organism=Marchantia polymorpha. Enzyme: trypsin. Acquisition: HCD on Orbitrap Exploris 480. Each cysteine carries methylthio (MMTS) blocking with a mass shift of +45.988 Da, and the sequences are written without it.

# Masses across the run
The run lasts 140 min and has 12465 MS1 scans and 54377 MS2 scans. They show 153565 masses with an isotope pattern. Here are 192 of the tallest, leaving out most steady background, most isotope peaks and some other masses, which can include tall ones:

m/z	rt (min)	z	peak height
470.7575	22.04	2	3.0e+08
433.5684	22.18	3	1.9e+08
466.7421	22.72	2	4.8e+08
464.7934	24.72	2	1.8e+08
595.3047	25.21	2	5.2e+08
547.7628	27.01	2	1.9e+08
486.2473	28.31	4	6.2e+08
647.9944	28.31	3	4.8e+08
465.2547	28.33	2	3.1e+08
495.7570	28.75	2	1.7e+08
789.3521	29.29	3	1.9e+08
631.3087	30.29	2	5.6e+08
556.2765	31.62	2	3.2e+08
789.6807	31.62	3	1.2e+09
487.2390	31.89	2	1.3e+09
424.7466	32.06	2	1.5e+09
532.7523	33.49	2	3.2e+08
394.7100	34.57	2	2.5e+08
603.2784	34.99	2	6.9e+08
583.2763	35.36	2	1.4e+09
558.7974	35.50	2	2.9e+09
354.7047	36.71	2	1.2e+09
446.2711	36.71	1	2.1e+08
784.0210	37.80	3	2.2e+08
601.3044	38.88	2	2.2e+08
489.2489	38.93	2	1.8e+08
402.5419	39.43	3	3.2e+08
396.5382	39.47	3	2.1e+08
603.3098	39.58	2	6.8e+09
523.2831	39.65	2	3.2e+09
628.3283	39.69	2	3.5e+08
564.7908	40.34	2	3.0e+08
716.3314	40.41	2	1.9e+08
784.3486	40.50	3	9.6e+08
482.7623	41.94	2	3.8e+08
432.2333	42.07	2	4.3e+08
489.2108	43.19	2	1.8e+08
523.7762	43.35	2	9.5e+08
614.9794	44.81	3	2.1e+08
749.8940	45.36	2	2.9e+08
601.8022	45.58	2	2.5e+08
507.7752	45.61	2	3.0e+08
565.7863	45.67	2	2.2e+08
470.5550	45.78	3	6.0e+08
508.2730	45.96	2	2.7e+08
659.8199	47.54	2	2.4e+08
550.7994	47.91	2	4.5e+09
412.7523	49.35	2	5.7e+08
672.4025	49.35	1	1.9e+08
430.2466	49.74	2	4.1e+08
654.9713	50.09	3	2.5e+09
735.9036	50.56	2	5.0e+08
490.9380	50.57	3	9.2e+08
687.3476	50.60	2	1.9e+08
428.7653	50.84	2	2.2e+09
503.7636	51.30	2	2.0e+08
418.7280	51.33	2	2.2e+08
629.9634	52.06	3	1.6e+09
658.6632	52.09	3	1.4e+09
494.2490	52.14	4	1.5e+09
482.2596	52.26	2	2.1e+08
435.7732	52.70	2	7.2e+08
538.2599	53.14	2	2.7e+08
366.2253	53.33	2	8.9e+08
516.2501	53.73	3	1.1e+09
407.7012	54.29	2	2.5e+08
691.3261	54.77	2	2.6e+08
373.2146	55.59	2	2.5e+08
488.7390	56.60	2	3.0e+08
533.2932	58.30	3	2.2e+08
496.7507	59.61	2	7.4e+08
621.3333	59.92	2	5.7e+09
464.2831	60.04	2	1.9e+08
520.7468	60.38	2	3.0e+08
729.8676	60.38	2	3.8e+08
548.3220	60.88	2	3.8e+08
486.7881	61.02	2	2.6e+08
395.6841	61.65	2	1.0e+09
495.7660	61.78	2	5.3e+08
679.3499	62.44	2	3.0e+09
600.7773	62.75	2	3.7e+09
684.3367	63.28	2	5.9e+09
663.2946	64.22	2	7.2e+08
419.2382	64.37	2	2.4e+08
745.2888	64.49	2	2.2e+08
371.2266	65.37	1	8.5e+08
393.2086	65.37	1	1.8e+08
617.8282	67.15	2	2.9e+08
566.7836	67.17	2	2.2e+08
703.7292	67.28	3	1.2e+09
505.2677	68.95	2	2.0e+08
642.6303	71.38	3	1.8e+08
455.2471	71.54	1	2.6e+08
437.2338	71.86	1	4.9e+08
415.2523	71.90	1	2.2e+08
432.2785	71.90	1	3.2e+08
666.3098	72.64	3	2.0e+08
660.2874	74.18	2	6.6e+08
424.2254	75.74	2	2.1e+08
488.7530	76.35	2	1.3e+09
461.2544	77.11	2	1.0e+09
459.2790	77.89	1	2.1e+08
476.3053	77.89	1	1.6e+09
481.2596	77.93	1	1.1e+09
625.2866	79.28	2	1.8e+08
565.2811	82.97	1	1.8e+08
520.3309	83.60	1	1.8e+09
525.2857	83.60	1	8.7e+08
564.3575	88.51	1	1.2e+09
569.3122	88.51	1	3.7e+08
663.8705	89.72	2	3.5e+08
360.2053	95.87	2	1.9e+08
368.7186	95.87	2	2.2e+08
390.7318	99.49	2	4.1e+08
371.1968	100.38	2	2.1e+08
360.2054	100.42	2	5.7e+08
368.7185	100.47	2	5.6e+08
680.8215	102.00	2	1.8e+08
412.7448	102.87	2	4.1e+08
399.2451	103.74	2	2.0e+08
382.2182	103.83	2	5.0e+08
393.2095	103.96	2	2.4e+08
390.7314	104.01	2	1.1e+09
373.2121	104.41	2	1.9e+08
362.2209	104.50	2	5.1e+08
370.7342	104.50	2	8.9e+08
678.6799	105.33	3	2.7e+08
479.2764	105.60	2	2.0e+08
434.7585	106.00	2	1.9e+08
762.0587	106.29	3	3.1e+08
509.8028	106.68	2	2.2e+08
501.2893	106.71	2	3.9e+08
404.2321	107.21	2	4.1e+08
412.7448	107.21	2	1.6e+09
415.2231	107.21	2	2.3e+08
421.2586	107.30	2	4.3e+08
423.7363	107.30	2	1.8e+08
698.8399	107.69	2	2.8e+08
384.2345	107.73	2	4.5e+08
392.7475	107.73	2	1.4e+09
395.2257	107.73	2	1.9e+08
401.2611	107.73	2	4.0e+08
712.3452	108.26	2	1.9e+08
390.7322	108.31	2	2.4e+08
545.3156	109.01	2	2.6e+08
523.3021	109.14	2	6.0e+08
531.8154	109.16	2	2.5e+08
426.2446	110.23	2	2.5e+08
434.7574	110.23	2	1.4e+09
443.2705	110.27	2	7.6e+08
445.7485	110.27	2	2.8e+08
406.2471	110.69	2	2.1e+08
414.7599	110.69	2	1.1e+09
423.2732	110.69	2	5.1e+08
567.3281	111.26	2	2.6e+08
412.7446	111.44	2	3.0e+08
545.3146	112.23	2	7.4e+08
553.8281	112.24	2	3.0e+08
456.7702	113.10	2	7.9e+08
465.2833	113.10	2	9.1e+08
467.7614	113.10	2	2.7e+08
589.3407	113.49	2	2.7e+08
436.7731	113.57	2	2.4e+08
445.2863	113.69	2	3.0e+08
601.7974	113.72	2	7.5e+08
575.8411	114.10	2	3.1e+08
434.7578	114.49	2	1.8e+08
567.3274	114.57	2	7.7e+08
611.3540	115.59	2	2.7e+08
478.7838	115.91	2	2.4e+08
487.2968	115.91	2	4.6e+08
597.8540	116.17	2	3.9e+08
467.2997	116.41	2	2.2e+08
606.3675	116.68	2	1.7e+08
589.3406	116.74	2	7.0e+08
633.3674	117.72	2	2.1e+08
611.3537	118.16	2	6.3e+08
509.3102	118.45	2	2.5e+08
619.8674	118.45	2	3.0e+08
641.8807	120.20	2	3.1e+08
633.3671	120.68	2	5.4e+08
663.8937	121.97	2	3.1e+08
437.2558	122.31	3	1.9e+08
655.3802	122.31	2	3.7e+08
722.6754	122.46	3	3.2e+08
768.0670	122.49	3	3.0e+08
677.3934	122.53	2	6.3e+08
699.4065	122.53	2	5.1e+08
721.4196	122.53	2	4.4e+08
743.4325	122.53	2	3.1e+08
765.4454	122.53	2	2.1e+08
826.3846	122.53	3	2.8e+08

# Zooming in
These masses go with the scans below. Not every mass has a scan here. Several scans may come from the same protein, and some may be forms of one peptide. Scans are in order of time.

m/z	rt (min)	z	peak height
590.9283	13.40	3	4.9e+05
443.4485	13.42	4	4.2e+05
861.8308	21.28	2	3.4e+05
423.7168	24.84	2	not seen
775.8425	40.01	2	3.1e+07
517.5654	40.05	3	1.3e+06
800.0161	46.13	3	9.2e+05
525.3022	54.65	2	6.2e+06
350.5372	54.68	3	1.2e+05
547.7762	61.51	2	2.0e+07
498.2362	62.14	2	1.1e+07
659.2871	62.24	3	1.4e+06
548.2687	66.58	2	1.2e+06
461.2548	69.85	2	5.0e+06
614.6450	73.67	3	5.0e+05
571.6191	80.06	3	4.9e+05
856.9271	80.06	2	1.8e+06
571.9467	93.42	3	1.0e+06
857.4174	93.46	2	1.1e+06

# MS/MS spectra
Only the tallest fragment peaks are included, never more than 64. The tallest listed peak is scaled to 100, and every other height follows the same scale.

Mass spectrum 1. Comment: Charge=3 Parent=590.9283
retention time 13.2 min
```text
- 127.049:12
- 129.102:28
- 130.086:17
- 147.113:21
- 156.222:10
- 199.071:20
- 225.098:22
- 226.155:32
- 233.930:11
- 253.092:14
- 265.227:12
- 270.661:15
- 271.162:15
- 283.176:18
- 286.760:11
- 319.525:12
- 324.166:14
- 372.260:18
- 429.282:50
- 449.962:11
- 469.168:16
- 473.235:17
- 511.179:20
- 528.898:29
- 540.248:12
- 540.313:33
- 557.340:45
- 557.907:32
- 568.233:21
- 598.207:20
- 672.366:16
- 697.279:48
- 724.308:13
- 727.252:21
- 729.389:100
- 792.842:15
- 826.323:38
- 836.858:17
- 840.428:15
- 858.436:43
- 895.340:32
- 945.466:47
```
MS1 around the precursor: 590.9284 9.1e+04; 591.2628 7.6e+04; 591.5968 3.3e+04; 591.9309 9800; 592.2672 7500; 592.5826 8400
Peak assignments: y1 = 147.113, y3 = 372.260, y4 = 429.282, y5 = 557.340, y6 = 672.366, y7 = 729.389, y8 = 858.436, y9 = 945.466, y9^2+ = 473.235, y13^2+ = 724.308, y14^2+ = 792.842, y14^3+ = 528.898, y15^3+ = 557.907, b3 = 324.166, b5 = 568.233, b6 = 697.279, b7 = 826.323, y1-18 = 129.102, y1-17 = 130.086, y5-17 = 540.313, y5-17^2+ = 270.661, y8-18 = 840.428, b8-18 = 895.340, int. SH = 225.098, int. PK = 226.155, int. HD = 253.092, int. GPK = 283.176, int. SHDE = 469.168, int. HDEE = 511.179
Proposed peptide: VSHDEEESEGDQGPKK
How sure: 99%
Protein: DEK-C domain-containing protein (AXG93_2958s1190, A0A176VFR9)

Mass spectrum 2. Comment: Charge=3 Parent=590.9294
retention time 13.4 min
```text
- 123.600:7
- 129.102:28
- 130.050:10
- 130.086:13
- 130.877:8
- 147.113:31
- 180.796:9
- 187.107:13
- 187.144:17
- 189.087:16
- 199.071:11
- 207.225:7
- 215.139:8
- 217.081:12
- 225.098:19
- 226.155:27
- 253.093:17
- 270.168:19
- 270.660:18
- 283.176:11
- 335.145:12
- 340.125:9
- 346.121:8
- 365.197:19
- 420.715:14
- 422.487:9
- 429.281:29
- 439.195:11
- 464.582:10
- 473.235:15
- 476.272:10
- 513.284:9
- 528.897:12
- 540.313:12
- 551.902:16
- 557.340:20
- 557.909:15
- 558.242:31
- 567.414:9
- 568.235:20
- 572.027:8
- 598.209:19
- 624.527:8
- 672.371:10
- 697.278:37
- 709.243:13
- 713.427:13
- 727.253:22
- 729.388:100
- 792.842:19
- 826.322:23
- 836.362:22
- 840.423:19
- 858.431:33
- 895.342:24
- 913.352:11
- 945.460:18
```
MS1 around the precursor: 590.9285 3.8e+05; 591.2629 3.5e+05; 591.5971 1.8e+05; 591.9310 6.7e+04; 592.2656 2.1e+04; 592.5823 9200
Same precursor as scan 1 and at about the same time. The peaks in common include that scan's y6, y7, y8, y9, y9^2+, y14^2+, y14^3+ and y15^3+.
Peak assignments: y1 = 147.113, y4 = 429.281, y5 = 557.340, y6 = 672.371, y7 = 729.388, y7^2+ = 365.197, y8 = 858.431, y9 = 945.460, y9^2+ = 473.235, y14^2+ = 792.842, y14^3+ = 528.897, y15^2+ = 836.362, y15^3+ = 557.909, b2 = 187.107, b4 = 439.195, b5 = 568.235, b6 = 697.278, b7 = 826.322, b8 = 913.352, y1-18 = 129.102, y1-17 = 130.086, y5-17 = 540.313, y5-17^2+ = 270.660, y8-18 = 840.423, y8-18^2+ = 420.715, b8-18 = 895.342, int. ES-28 = 189.087, int. ES-18 = 199.071, int. ES = 217.081, int. SH = 225.098, int. PK = 226.155, int. HD = 253.093, int. GPK = 283.176, int. SHD = 340.125
Proposed peptide: VSHDEEESEGDQGPKK
How sure: 99%
Protein: DEK-C domain-containing protein (AXG93_2958s1190, A0A176VFR9)

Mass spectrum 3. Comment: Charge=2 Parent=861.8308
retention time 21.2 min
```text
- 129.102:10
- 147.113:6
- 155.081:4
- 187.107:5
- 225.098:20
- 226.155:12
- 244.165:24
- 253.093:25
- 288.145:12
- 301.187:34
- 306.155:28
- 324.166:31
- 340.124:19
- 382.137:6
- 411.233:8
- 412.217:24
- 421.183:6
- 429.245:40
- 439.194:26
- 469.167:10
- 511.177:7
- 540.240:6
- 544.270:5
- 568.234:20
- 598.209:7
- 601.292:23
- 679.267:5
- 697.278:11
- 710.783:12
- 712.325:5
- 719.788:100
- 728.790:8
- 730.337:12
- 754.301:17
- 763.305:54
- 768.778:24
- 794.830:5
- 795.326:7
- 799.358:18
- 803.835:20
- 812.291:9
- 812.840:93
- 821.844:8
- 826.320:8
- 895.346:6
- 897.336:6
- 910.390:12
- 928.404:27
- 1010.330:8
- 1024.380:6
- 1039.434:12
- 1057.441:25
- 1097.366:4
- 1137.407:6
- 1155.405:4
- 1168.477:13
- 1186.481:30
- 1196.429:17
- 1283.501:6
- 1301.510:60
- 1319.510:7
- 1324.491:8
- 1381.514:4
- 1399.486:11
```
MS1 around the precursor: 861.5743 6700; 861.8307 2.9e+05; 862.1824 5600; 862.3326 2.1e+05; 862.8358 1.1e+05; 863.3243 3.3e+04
Against scan 1, the neutral mass is about 48.12 Da lighter. The peaks in common include that scan's b3, b5, b6, b7 and y1. Shifted by that mass, divided by the ion's charge: that scan's y9 to 897.336 (y8 here), y14^2+ to 768.778 (y13^2+ here).
Peak assignments: y1 = 147.113, y2 = 244.165, y3 = 301.187, y4 = 429.245, y5 = 544.270, y6 = 601.292, y7 = 730.337, y8 = 897.336, y12 = 1399.486, y13^2+ = 768.778, y14^2+ = 812.291, b2 = 187.107, b3 = 324.166, b4 = 439.194, b5 = 568.234, b6 = 697.278, b7 = 826.320, y1-18 = 129.102, y2-18 = 226.155, y4-18 = 411.233, y4-17 = 412.217, y7-18 = 712.325, y8-98 = 799.358, y9-98 = 928.404, y10-98 = 1057.441, y10-18 = 1137.407, y11-98 = 1186.481, y12-98 = 1301.510, y13-98^2+ = 719.788, y14-98^2+ = 763.305, b3-18 = 306.155, b4-18 = 421.183, b6-18 = 679.267, b8-98 = 895.346, b9-98 = 1024.380, b11-98 = 1196.429, b12-98 = 1324.491, b13-98 = 1381.514, a5 = 540.240, precursor-98^2+ = 812.840, int. GP = 155.081, int. SH = 225.098, int. HD = 253.093, int. SHD = 340.124, int. HDE = 382.137, int. SHDE = 469.167, int. HDEE = 511.177
Proposed peptide: VSHDEEES[Phospho]EGDQGPK
How sure: 90%
Protein: DEK-C domain-containing protein (AXG93_2958s1190, A0A176VFR9)

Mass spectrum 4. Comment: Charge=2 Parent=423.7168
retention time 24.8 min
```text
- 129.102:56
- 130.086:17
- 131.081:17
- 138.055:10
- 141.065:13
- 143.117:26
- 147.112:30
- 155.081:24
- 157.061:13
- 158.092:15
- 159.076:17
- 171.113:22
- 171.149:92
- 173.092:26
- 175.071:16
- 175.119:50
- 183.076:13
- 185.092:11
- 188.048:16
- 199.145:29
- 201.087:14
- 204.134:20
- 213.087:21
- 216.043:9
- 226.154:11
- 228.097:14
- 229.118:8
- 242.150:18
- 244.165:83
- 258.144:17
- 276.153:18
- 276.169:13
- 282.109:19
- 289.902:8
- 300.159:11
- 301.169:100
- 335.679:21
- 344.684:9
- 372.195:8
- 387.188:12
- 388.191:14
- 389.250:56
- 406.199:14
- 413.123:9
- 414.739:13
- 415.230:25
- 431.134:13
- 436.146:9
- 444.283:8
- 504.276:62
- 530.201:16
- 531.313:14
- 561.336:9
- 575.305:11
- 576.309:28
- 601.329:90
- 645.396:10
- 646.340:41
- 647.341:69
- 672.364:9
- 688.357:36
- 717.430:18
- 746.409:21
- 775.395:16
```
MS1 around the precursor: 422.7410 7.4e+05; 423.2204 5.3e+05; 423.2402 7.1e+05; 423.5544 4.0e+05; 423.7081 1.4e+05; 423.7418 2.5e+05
Peak assignments: y1 = 175.119, y2 = 276.169, y3 = 389.250, y4 = 504.276, y5 = 601.329, y5^2+ = 301.169, y6 = 688.357, y6^2+ = 344.684, y7 = 775.395, b2 = 159.076, y1-17 = 158.092, y6-18^2+ = 335.679, b2-18 = 141.065, b3-18 = 228.097, a2 = 131.081
Proposed peptide: ASSPDITR
How sure: 99%
Protein: DEK-C domain-containing protein (AXG93_2958s1190, A0A176VFR9)

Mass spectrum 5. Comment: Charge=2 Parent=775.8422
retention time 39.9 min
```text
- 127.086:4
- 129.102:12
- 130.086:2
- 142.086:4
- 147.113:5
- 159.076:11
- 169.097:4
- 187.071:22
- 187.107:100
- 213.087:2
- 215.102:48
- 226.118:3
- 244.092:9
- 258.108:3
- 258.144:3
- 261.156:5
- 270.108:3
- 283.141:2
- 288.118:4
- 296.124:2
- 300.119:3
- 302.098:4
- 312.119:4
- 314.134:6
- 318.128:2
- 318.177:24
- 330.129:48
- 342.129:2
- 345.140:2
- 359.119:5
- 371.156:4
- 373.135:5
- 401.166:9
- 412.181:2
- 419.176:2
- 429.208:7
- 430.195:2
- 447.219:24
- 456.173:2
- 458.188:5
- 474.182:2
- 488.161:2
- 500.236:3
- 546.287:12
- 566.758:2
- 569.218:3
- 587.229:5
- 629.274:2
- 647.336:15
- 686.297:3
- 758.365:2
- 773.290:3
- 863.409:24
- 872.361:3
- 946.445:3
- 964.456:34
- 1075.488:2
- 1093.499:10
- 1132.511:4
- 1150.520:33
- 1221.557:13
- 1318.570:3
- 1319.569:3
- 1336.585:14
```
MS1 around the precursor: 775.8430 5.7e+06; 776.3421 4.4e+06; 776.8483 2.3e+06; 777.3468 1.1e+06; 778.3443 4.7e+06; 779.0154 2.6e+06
Peak assignments: y1 = 147.113, y2 = 261.156, y3 = 318.177, y4 = 447.219, y5 = 546.287, y6 = 647.336, y8 = 863.409, y9 = 964.456, y10 = 1093.499, y11 = 1150.520, y12 = 1221.557, y13 = 1336.585, b2 = 215.102, b3 = 330.129, b4 = 401.166, b5 = 458.188, b6 = 587.229, y1-18 = 129.102, y1-17 = 130.086, y4-18 = 429.208, y4-17 = 430.195, y7-18 = 758.365, y9-18 = 946.445, y10-18 = 1075.488, y11-18 = 1132.511, y11-18^2+ = 566.758, y13-18 = 1318.570, y13-17 = 1319.569, b3-18 = 312.119, b6-18 = 569.218, a2 = 187.107, int. DA-28 = 159.076, int. DA = 187.071, int. DAG = 244.092, int. AGE = 258.108, int. GET-18 = 270.108, int. GET = 288.118, int. ETS-18 = 300.119, int. ETS = 318.128, int. DAGE = 373.135, int. TSET = 419.176
Proposed peptide: DVDAGETSETVEGNK
How sure: 99%
Protein: DEK-C domain-containing protein (AXG93_2958s1190, A0A176VFR9)

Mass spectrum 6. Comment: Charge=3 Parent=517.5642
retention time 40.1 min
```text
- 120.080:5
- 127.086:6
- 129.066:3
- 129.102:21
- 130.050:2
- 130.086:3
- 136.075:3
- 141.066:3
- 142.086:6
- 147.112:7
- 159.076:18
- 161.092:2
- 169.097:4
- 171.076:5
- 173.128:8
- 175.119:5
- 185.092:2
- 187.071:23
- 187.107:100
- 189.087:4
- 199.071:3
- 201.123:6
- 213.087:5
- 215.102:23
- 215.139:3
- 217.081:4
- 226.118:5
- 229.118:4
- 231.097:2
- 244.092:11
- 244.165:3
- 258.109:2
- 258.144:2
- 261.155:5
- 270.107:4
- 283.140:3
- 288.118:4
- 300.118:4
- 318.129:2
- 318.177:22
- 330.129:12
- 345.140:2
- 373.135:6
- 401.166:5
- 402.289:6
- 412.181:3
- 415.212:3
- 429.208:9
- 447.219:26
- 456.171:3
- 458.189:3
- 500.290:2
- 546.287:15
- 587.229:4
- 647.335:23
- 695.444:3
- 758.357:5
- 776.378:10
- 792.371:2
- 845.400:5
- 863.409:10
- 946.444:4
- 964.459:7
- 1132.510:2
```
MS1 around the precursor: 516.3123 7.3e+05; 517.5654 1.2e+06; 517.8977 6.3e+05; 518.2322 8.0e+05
Same neutral mass as scan 5, in a different charge state and at about the same time. The peaks in common include that scan's y1, y2, y3, y4, y5, y6, y8 and y9.
Peak assignments: y1 = 147.112, y2 = 261.155, y3 = 318.177, y4 = 447.219, y5 = 546.287, y6 = 647.335, y7 = 776.378, y8 = 863.409, y9 = 964.459, b2 = 215.102, b3 = 330.129, b4 = 401.166, b5 = 458.189, b6 = 587.229, y1-18 = 129.102, y1-17 = 130.086, y4-18 = 429.208, y8-18 = 845.400, y9-18 = 946.444, y11-18 = 1132.510, a2 = 187.107, int. AG = 129.066, int. DA-28 = 159.076, int. TS-28 = 161.092, int. TS-18 = 171.076, int. TV-28 = 173.128, int. DA = 187.071, int. TS = 189.087, int. SE-18 = 199.071, int. TV = 201.123, int. ET-18 = 213.087, int. SE = 217.081, int. VE = 229.118, int. ET = 231.097, int. DAG = 244.092, int. AGE = 258.109, int. GET-18 = 270.107, int. GET = 288.118, int. ETS-18 = 300.118, int. ETS = 318.129, int. DAGE = 373.135
Proposed peptide: DVDAGETSETVEGNK
How sure: 99%
Protein: DEK-C domain-containing protein (AXG93_2958s1190, A0A176VFR9)

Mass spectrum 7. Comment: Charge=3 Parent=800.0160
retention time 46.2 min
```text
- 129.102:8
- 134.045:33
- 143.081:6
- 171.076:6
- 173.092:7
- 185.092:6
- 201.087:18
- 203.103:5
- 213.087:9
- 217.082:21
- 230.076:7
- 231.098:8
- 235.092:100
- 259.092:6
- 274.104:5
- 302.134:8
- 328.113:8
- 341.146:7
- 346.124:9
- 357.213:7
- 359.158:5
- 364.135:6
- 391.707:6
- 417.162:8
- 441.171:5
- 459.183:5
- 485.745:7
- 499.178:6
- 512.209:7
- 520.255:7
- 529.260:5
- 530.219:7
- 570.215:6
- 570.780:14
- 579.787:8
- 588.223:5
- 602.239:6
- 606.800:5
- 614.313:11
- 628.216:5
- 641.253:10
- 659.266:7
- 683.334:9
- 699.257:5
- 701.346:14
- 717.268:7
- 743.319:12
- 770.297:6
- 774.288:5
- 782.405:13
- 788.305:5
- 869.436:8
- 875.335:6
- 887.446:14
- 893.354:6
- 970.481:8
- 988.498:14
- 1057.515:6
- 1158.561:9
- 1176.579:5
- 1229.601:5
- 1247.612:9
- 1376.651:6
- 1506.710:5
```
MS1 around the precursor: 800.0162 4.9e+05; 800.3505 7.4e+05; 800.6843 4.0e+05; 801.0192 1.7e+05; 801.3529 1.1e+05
Peak assignments: y1 = 134.045, y2 = 235.092, y3 = 364.135, y10 = 893.354, b3 = 357.213, b5 = 614.313, b6 = 701.346, b8 = 887.446, b9 = 988.498, b11 = 1176.579, b12 = 1247.612, b13 = 1376.651, y2-18 = 217.082, y3-18 = 346.124, y4-18 = 417.162, y7-18 = 602.239, y8-18 = 717.268, y9-18 = 774.288, y10-18 = 875.335, b6-18 = 683.334, b7-18 = 782.405, b7-18^2+ = 391.707, b8-18 = 869.436, b9-18 = 970.481, b9-18^2+ = 485.745, b10-18 = 1057.515, b10-18^2+ = 529.260, b11-18 = 1158.561, b11-18^2+ = 579.787, b12-18 = 1229.601, int. AA = 143.081, int. TA = 173.092, int. AE = 201.087, int. ET-28 = 203.103, int. ET-18 = 213.087, int. GDG = 230.076, int. ET = 231.098, int. EE = 259.092, int. TGD = 274.104, int. TAE = 302.134
Proposed peptide: KEVEQSVSTSTAEETGDGGAAETD
How sure: 99%
Protein: DEK-C domain-containing protein (AXG93_2958s1190, A0A176VFR9)

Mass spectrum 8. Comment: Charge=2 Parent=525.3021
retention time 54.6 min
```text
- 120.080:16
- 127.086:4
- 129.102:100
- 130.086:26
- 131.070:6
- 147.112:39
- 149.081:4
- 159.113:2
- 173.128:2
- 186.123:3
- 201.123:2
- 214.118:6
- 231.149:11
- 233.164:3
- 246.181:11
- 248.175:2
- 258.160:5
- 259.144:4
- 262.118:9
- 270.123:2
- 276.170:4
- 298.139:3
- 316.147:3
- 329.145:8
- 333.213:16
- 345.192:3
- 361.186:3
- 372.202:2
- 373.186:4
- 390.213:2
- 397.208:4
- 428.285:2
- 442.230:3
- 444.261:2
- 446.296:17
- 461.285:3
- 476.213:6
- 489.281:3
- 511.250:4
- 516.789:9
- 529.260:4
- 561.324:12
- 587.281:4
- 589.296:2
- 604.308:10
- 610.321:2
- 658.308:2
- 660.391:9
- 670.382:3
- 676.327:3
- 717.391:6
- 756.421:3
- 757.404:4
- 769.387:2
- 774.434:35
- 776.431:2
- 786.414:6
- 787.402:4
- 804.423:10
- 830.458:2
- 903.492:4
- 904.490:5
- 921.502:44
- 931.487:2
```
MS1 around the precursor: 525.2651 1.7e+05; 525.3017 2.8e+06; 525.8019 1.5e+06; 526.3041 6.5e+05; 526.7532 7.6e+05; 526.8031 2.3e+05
Peak assignments: y1 = 147.112, y2 = 246.181, y3 = 333.213, y4 = 446.296, y5 = 561.324, y6 = 660.391, y7 = 774.434, y8 = 921.502, b2 = 276.170, b3 = 390.213, b4 = 489.281, b5 = 604.308, b6 = 717.391, b7 = 804.423, b8 = 903.492, y1-18 = 129.102, y1-17 = 130.086, y4-18 = 428.285, y7-18 = 756.421, y7-17 = 757.404, b2-18 = 258.160, b2-17 = 259.144, b3-18 = 372.202, b3-17 = 373.186, b5-17 = 587.281, b7-18 = 786.414, b7-17 = 787.402, a2 = 248.175, a4 = 461.285, a7 = 776.431, precursor-17^2+ = 516.789, int. LS-28 = 173.128, int. NV-28 = 186.123, int. LS = 201.123, int. NV = 214.118, int. FN = 262.118, int. DLS-18 = 298.139, int. DLS = 316.147, int. NVD = 329.145, int. FNV = 361.186, int. NVDL = 442.230, int. FNVD = 476.213, F immonium = 120.080
Proposed peptide: KFNVDLSVK
How sure: 99%
Protein: DEK-C domain-containing protein (AXG93_2958s1190, A0A176VFR9)

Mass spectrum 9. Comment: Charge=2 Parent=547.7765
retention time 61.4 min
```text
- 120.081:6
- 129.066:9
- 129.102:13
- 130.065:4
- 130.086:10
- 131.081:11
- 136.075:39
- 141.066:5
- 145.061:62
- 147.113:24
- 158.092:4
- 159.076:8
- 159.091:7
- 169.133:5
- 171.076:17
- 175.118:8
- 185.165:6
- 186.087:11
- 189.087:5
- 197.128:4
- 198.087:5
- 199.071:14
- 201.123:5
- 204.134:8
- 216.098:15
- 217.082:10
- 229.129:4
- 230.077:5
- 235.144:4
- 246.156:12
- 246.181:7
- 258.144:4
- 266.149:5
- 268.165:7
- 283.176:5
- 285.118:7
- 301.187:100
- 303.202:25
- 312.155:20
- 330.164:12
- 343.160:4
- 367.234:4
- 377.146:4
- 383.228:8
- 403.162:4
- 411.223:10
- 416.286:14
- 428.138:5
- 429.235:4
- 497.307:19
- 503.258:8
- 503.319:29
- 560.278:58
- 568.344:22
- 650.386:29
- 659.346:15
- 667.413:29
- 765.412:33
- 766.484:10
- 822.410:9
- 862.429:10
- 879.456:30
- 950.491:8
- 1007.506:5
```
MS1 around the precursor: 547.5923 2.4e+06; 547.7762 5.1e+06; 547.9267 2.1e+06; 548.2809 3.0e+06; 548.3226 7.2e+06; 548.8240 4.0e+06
Peak assignments: y1 = 147.113, y2 = 246.181, y3 = 303.202, y4 = 416.286, y5 = 503.319, y6 = 650.386, y7 = 765.412, y8 = 879.456, y9 = 950.491, y10 = 1007.506, b2 = 145.061, b3 = 216.098, y1-18 = 129.102, y1-17 = 130.086, y8-17 = 862.429, b3-18 = 198.087, b5-17 = 428.138, int. SLG = 258.144, int. NDF = 377.146, F immonium = 120.081
Proposed peptide: SGANDFSLGVK
How sure: 99%
Protein: DEK-C domain-containing protein (AXG93_2958s1190, A0A176VFR9)
Probably co-isolated: ESLVVAPVPGK (2+, m/z 548.32): y2 = 204.134, b2 = 217.082, y3 = 301.187, b3 = 330.164, b4 = 429.235, y5 = 497.307, y6 = 568.344, y7 = 667.413, y8 = 766.484

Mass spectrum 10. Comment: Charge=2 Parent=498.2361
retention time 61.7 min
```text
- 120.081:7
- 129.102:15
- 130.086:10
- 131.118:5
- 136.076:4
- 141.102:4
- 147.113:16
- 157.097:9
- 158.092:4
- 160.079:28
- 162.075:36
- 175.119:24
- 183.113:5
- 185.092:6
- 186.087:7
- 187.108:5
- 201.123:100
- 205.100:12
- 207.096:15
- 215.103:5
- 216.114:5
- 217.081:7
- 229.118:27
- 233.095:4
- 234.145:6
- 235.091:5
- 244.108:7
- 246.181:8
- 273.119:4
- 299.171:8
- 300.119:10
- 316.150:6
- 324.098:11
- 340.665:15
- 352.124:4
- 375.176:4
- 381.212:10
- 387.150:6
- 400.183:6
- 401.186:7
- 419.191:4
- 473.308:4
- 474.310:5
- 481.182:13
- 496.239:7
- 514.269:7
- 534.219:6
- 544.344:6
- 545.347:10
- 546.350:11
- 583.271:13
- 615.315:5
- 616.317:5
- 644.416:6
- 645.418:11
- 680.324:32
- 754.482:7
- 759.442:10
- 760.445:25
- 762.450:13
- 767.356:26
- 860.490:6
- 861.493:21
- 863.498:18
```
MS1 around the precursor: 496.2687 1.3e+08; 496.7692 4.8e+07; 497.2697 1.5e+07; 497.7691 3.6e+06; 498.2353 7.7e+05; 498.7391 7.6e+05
Peak assignments: y1 = 147.113, y2 = 234.145, y3 = 381.212, y4 = 496.239, y5 = 583.271, y6 = 680.324, y6^2+ = 340.665, y7 = 767.356, b2 = 229.118, b3 = 316.150, y1-18 = 129.102, y1-17 = 130.086, y7-18^2+ = 375.176, a2 = 201.123, int. PSD = 300.119, int. SPSD = 387.150, int. PSDFS = 534.219, F immonium = 120.081
Proposed peptide: DLSPSDFSK
How sure: 98%
Protein: DEK-C domain-containing protein (AXG93_2958s1190, A0A176VFR9)

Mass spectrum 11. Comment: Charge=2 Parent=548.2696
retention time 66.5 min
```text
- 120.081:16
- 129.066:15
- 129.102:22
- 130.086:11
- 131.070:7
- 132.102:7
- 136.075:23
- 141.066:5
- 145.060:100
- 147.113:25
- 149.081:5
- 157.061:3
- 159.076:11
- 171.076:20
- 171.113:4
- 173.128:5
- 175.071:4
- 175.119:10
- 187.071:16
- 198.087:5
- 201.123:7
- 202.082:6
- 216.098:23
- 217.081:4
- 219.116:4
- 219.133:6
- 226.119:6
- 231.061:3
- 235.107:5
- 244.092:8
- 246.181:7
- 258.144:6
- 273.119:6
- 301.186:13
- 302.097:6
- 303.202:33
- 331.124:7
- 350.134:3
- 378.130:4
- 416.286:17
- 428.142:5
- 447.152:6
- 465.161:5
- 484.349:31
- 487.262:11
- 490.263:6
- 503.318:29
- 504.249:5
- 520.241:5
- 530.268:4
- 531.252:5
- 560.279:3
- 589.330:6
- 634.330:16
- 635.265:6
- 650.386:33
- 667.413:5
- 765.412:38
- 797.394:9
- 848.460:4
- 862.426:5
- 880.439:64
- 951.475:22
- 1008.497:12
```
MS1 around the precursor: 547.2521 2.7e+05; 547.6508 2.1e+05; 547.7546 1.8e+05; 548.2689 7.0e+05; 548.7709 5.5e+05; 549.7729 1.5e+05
Against scan 9, the neutral mass is about 0.99 Da heavier. The peaks in common include that scan's b3, y1, y2, y3, y4, y5, y6 and y7. Shifted by that mass: scan 9's y8 to 880.439, y9 to 951.475, y10 to 1008.497.
Peak assignments: y1 = 147.113, y2 = 246.181, y3 = 303.202, y4 = 416.286, y5 = 503.318, y6 = 650.386, y7 = 765.412, y8 = 880.439, y9 = 951.475, y10 = 1008.497, b2 = 145.060, b3 = 216.098, b4 = 331.124, y1-18 = 129.102, y1-17 = 130.086, y8-18 = 862.426, b3-18 = 198.087, b5-18 = 428.142, int. GA = 129.066, int. AN[Deamidated]-28 = 159.076, int. LG = 171.113, int. SL-28 = 173.128, int. AN[Deamidated] = 187.071, int. SL = 201.123, int. N[Deamidated]D = 231.061, int. FS = 235.107, int. GAN[Deamidated] = 244.092, int. SLG = 258.144, int. AN[Deamidated]D = 302.097, int. DFS = 350.134, int. N[Deamidated]DF = 378.130, int. N[Deamidated]DFS = 465.161, F immonium = 120.081
Proposed peptide: SGAN[Deamidated]DFSLGVK
How sure: 99%
Protein: DEK-C domain-containing protein (AXG93_2958s1190, A0A176VFR9)

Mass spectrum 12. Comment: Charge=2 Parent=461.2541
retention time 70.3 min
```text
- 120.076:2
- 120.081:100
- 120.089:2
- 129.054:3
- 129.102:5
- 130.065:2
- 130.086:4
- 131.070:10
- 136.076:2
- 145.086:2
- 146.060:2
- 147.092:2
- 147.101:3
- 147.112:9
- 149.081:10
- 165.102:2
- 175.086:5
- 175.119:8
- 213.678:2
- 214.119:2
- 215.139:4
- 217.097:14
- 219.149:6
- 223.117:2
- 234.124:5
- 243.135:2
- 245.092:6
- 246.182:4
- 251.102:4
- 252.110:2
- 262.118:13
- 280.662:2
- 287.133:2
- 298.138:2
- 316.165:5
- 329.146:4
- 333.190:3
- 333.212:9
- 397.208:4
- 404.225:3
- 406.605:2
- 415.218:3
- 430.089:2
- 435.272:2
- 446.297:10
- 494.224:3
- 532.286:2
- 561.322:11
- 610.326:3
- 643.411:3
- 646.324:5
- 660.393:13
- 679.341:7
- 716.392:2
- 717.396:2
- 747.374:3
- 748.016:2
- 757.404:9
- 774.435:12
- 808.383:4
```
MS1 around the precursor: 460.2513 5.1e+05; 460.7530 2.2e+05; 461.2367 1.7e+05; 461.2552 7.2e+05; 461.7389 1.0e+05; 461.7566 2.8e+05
Against scan 8, the neutral mass is about 128.10 Da lighter. Recurring here: that scan's y1, y2, y3, y4, y5, y6 and y7. Shifted by that mass: scan 8's b3 to 262.118 (b2 here).
Peak assignments: y1 = 147.112, y2 = 246.182, y3 = 333.212, y4 = 446.297, y5 = 561.322, y6 = 660.393, y7 = 774.435, b2 = 262.118, y1-18 = 129.102, y1-17 = 130.086, y4-17^2+ = 215.139, y7-17 = 757.404, b2-17 = 245.092, a2 = 234.124, a3 = 333.190, int. NV = 214.119, int. NVD = 329.146, int. VDLS = 415.218, F immonium = 120.081
Proposed peptide: FNVDLSVK
How sure: 99%
Protein: DEK-C domain-containing protein (AXG93_2958s1190, A0A176VFR9)

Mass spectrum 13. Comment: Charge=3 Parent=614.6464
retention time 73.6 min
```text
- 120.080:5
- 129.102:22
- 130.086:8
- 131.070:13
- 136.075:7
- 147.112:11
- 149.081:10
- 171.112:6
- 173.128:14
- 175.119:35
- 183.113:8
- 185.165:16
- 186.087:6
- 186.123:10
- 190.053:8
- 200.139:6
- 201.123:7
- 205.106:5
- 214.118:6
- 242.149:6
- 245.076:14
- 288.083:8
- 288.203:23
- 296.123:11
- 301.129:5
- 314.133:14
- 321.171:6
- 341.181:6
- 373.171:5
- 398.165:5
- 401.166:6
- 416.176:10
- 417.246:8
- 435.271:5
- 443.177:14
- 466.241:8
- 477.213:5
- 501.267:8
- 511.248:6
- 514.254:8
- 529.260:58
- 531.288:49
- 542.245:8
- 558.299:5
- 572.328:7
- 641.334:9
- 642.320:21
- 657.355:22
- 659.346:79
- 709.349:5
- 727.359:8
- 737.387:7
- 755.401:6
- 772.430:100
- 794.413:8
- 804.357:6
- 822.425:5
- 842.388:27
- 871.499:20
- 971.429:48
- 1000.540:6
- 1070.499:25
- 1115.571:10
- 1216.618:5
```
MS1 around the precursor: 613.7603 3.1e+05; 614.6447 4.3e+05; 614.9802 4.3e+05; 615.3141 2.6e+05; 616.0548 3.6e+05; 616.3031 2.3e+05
Peak assignments: y1 = 175.119, y2 = 288.203, y3 = 417.246, y4 = 531.288, y5 = 659.346, y6 = 772.430, y7 = 871.499, y8 = 1000.540, y9 = 1115.571, y10 = 1216.618, b4 = 416.176, b5 = 529.260, b7 = 727.359, b8 = 842.388, b9 = 971.429, b10 = 1070.499, y5-18 = 641.334, y5-17 = 642.320, y5-18^2+ = 321.171, y6-17 = 755.401, b4-18 = 398.165, b5-18 = 511.248, b7-18 = 709.349, b9-18^2+ = 477.213, a5 = 501.267, int. LQ = 242.149, int. DE = 245.076, int. N[Deamidated]GD = 288.083, int. PTD-18 = 296.123, int. PTD = 314.133, int. N[Deamidated]GDI = 401.166, int. PTDE = 443.177, int. PTDEV = 542.245
Proposed peptide: KN[Deamidated]GDIPTDEVLQNEIR
How sure: 95%
Protein: DEK-C domain-containing protein (AXG93_2958s1190, A0A176VFR9)

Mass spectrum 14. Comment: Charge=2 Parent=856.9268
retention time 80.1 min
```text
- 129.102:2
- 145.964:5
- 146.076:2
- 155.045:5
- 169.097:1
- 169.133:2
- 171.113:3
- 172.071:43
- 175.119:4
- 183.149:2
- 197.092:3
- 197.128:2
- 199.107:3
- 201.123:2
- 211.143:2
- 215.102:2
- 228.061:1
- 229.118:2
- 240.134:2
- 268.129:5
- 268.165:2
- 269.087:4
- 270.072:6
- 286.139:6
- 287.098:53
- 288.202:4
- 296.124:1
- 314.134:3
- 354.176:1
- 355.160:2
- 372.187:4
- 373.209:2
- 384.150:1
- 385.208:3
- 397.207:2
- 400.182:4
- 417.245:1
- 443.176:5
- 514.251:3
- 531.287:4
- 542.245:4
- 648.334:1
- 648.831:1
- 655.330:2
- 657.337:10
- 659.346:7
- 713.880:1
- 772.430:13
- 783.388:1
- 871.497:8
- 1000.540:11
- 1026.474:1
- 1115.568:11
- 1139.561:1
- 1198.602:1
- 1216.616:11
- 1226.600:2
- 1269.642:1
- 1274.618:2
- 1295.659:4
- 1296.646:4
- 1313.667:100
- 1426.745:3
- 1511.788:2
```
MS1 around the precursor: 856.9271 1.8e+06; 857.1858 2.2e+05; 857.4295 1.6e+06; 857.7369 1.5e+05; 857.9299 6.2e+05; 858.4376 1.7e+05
Against scan 13, the neutral mass is about 129.08 Da lighter. Shared peaks include scan 13's y3, y4, y5, y6, y7, y8, y9 and y10. Moved by the same mass: that scan's b4 to 287.098 (b3 here), b5 to 400.182 (b4 here).
Peak assignments: y1 = 175.119, y2 = 288.202, y3 = 417.245, y4 = 531.287, y5 = 659.346, y6 = 772.430, y7 = 871.497, y8 = 1000.540, y9 = 1115.568, y10 = 1216.616, y11 = 1313.667, y11^2+ = 657.337, y12 = 1426.745, y12^2+ = 713.880, b2 = 172.071, b3 = 287.098, b4 = 400.182, y10-18 = 1198.602, y11-18 = 1295.659, y11-17 = 1296.646, y11-18^2+ = 648.334, y11-17^2+ = 648.831, b2-17 = 155.045, b3-18 = 269.087, b3-17 = 270.072, a4 = 372.187, int. PT-28 = 171.113, int. IP-28 = 183.149, int. PT = 199.107, int. DI-28 = 201.123, int. IP = 211.143, int. DI = 229.118, int. GDI = 286.139, int. PTD-18 = 296.124, int. PTD = 314.134, int. PTDE = 443.176, int. PTDEV = 542.245, int. PTDEVL = 655.330
Proposed peptide: NGDIPTDEVLQNEIR
How sure: 99%
Protein: DEK-C domain-containing protein (AXG93_2958s1190, A0A176VFR9)

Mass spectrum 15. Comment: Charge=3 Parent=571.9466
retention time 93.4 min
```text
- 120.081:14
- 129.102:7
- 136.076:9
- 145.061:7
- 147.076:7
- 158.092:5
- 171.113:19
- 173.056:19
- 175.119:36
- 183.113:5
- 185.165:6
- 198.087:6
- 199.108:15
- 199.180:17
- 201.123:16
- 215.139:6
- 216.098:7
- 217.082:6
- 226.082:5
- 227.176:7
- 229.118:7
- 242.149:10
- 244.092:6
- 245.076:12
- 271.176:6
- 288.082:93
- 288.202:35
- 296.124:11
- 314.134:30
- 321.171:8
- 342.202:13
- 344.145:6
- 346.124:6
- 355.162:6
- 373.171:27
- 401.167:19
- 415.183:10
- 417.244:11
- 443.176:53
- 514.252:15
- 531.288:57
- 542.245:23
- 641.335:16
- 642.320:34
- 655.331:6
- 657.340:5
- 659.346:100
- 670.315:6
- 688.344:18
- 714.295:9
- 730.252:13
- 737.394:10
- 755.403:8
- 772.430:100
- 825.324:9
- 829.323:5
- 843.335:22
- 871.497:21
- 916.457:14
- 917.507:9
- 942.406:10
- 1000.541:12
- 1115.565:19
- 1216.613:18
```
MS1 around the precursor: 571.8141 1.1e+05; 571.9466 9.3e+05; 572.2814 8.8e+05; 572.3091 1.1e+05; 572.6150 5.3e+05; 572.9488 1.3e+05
Relative to scan 14, this peptide measures about 0.98 Da heavier. Shared peaks include scan 14's y4, y5, y6, y7, y8, y9, y10 and y11^2+. Moved by the same mass: scan 14's b2 to 173.056, b3 to 288.082, b4 to 401.167.
Peak assignments: y1 = 175.119, y2 = 288.202, y3 = 417.244, y4 = 531.288, y5 = 659.346, y6 = 772.430, y7 = 871.497, y8 = 1000.541, y9 = 1115.565, y10 = 1216.613, y11^2+ = 657.340, b2 = 173.056, b3 = 288.082, b4 = 401.167, b7 = 714.295, b8 = 843.335, b9 = 942.406, y1-17 = 158.092, y2-17 = 271.176, y5-18 = 641.335, y5-17 = 642.320, y5-18^2+ = 321.171, y6-17 = 755.403, b8-18 = 825.324, a2 = 145.061, a4 = 373.171, int. PT-28 = 171.113, int. PT = 199.108, int. DI-28 = 201.123, int. NE-28 = 216.098, int. TD = 217.082, int. NE-18 = 226.082, int. DI = 229.118, int. LQ = 242.149, int. NE = 244.092, int. DE = 245.076, int. PTD-18 = 296.124, int. PTD = 314.134, int. EVL = 342.202, int. DEV = 344.145, int. TDE = 346.124, int. PTDE = 443.176, int. PTDEV = 542.245, int. PTDEVL = 655.331
Proposed peptide: N[Deamidated]GDIPTDEVLQNEIR
How sure: 98%
Protein: DEK-C domain-containing protein (AXG93_2958s1190, A0A176VFR9)

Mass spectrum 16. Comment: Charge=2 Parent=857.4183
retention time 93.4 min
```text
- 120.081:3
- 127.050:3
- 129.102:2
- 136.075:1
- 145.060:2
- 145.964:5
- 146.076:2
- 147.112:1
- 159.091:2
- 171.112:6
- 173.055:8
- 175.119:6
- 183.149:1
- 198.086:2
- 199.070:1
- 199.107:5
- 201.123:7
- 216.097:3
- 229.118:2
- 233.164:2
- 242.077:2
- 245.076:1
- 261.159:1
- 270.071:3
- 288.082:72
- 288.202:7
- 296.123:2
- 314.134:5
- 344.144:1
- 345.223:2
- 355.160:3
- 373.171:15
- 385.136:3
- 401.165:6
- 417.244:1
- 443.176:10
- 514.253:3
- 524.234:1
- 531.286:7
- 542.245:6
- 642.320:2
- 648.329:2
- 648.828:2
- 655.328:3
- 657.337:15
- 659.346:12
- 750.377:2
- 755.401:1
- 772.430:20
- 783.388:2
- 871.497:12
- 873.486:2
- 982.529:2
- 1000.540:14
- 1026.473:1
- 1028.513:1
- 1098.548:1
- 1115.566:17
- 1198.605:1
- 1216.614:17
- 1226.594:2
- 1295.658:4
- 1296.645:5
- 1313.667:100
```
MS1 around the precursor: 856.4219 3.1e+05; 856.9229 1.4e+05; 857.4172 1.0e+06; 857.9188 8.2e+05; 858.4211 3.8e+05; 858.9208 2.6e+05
The same neutral mass as scan 15, at another charge and at about the same time. The peaks in common include scan 15's y4, y5, y6, y7, y8, y9, y10 and y11^2+.
Peak assignments: y1 = 175.119, y2 = 288.202, y3 = 417.244, y4 = 531.286, y5 = 659.346, y6 = 772.430, y7 = 871.497, y8 = 1000.540, y9 = 1115.566, y10 = 1216.614, y11 = 1313.667, y11^2+ = 657.337, b2 = 173.055, b3 = 288.082, b4 = 401.165, y5-17 = 642.320, y6-17 = 755.401, y8-18 = 982.529, y9-17 = 1098.548, y10-18 = 1198.605, y11-18 = 1295.658, y11-17 = 1296.645, y11-18^2+ = 648.329, y11-17^2+ = 648.828, b3-18 = 270.071, a2 = 145.060, a4 = 373.171, int. PT-28 = 171.112, int. PT = 199.107, int. DI-28 = 201.123, int. DI = 229.118, int. DE = 245.076, int. PTD-18 = 296.123, int. PTD = 314.134, int. DEV = 344.144, int. PTDE = 443.176, int. PTDEV = 542.245, int. PTDEVL = 655.328
Proposed peptide: N[Deamidated]GDIPTDEVLQNEIR
How sure: 98%
Protein: DEK-C domain-containing protein (AXG93_2958s1190, A0A176VFR9)

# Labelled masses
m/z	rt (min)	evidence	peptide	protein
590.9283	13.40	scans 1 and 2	VSHDEEESEGDQGPKK	DEK-C domain-containing protein (A0A176VFR9)
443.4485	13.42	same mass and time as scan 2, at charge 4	VSHDEEESEGDQGPKK	DEK-C domain-containing protein (A0A176VFR9)
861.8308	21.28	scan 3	VSHDEEES[Phospho]EGDQGPK	DEK-C domain-containing protein (A0A176VFR9)
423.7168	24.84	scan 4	ASSPDITR	DEK-C domain-containing protein (A0A176VFR9)
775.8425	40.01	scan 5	DVDAGETSETVEGNK	DEK-C domain-containing protein (A0A176VFR9)
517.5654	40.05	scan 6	DVDAGETSETVEGNK	DEK-C domain-containing protein (A0A176VFR9)
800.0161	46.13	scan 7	KEVEQSVSTSTAEETGDGGAAETD	DEK-C domain-containing protein (A0A176VFR9)
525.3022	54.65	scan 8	KFNVDLSVK	DEK-C domain-containing protein (A0A176VFR9)
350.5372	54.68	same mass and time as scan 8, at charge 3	KFNVDLSVK	DEK-C domain-containing protein (A0A176VFR9)
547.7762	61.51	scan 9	SGANDFSLGVK	DEK-C domain-containing protein (A0A176VFR9)
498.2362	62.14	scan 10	DLSPSDFSK	DEK-C domain-containing protein (A0A176VFR9)
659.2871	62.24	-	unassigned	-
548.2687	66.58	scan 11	SGAN[Deamidated]DFSLGVK	DEK-C domain-containing protein (A0A176VFR9)
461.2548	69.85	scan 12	FNVDLSVK	DEK-C domain-containing protein (A0A176VFR9)
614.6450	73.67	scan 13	KN[Deamidated]GDIPTDEVLQNEIR	DEK-C domain-containing protein (A0A176VFR9)
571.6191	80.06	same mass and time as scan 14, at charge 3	NGDIPTDEVLQNEIR	DEK-C domain-containing protein (A0A176VFR9)
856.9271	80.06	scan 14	NGDIPTDEVLQNEIR	DEK-C domain-containing protein (A0A176VFR9)
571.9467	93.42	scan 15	N[Deamidated]GDIPTDEVLQNEIR	DEK-C domain-containing protein (A0A176VFR9)
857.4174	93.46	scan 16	N[Deamidated]GDIPTDEVLQNEIR	DEK-C domain-containing protein (A0A176VFR9)

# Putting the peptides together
- Scans 1, 2, 3, 4, 5, 6, 7, 8, 9, 10, 11, 12, 13, 14, 15 and 16: 11 peptides of DEK-C domain-containing protein (AXG93_2958s1190, A0A176VFR9). These scans cover residues 494-509, 517-527, 531-538, 620-635, 640-648, 661-669, 752-766 and 775-798 of its 798 residues.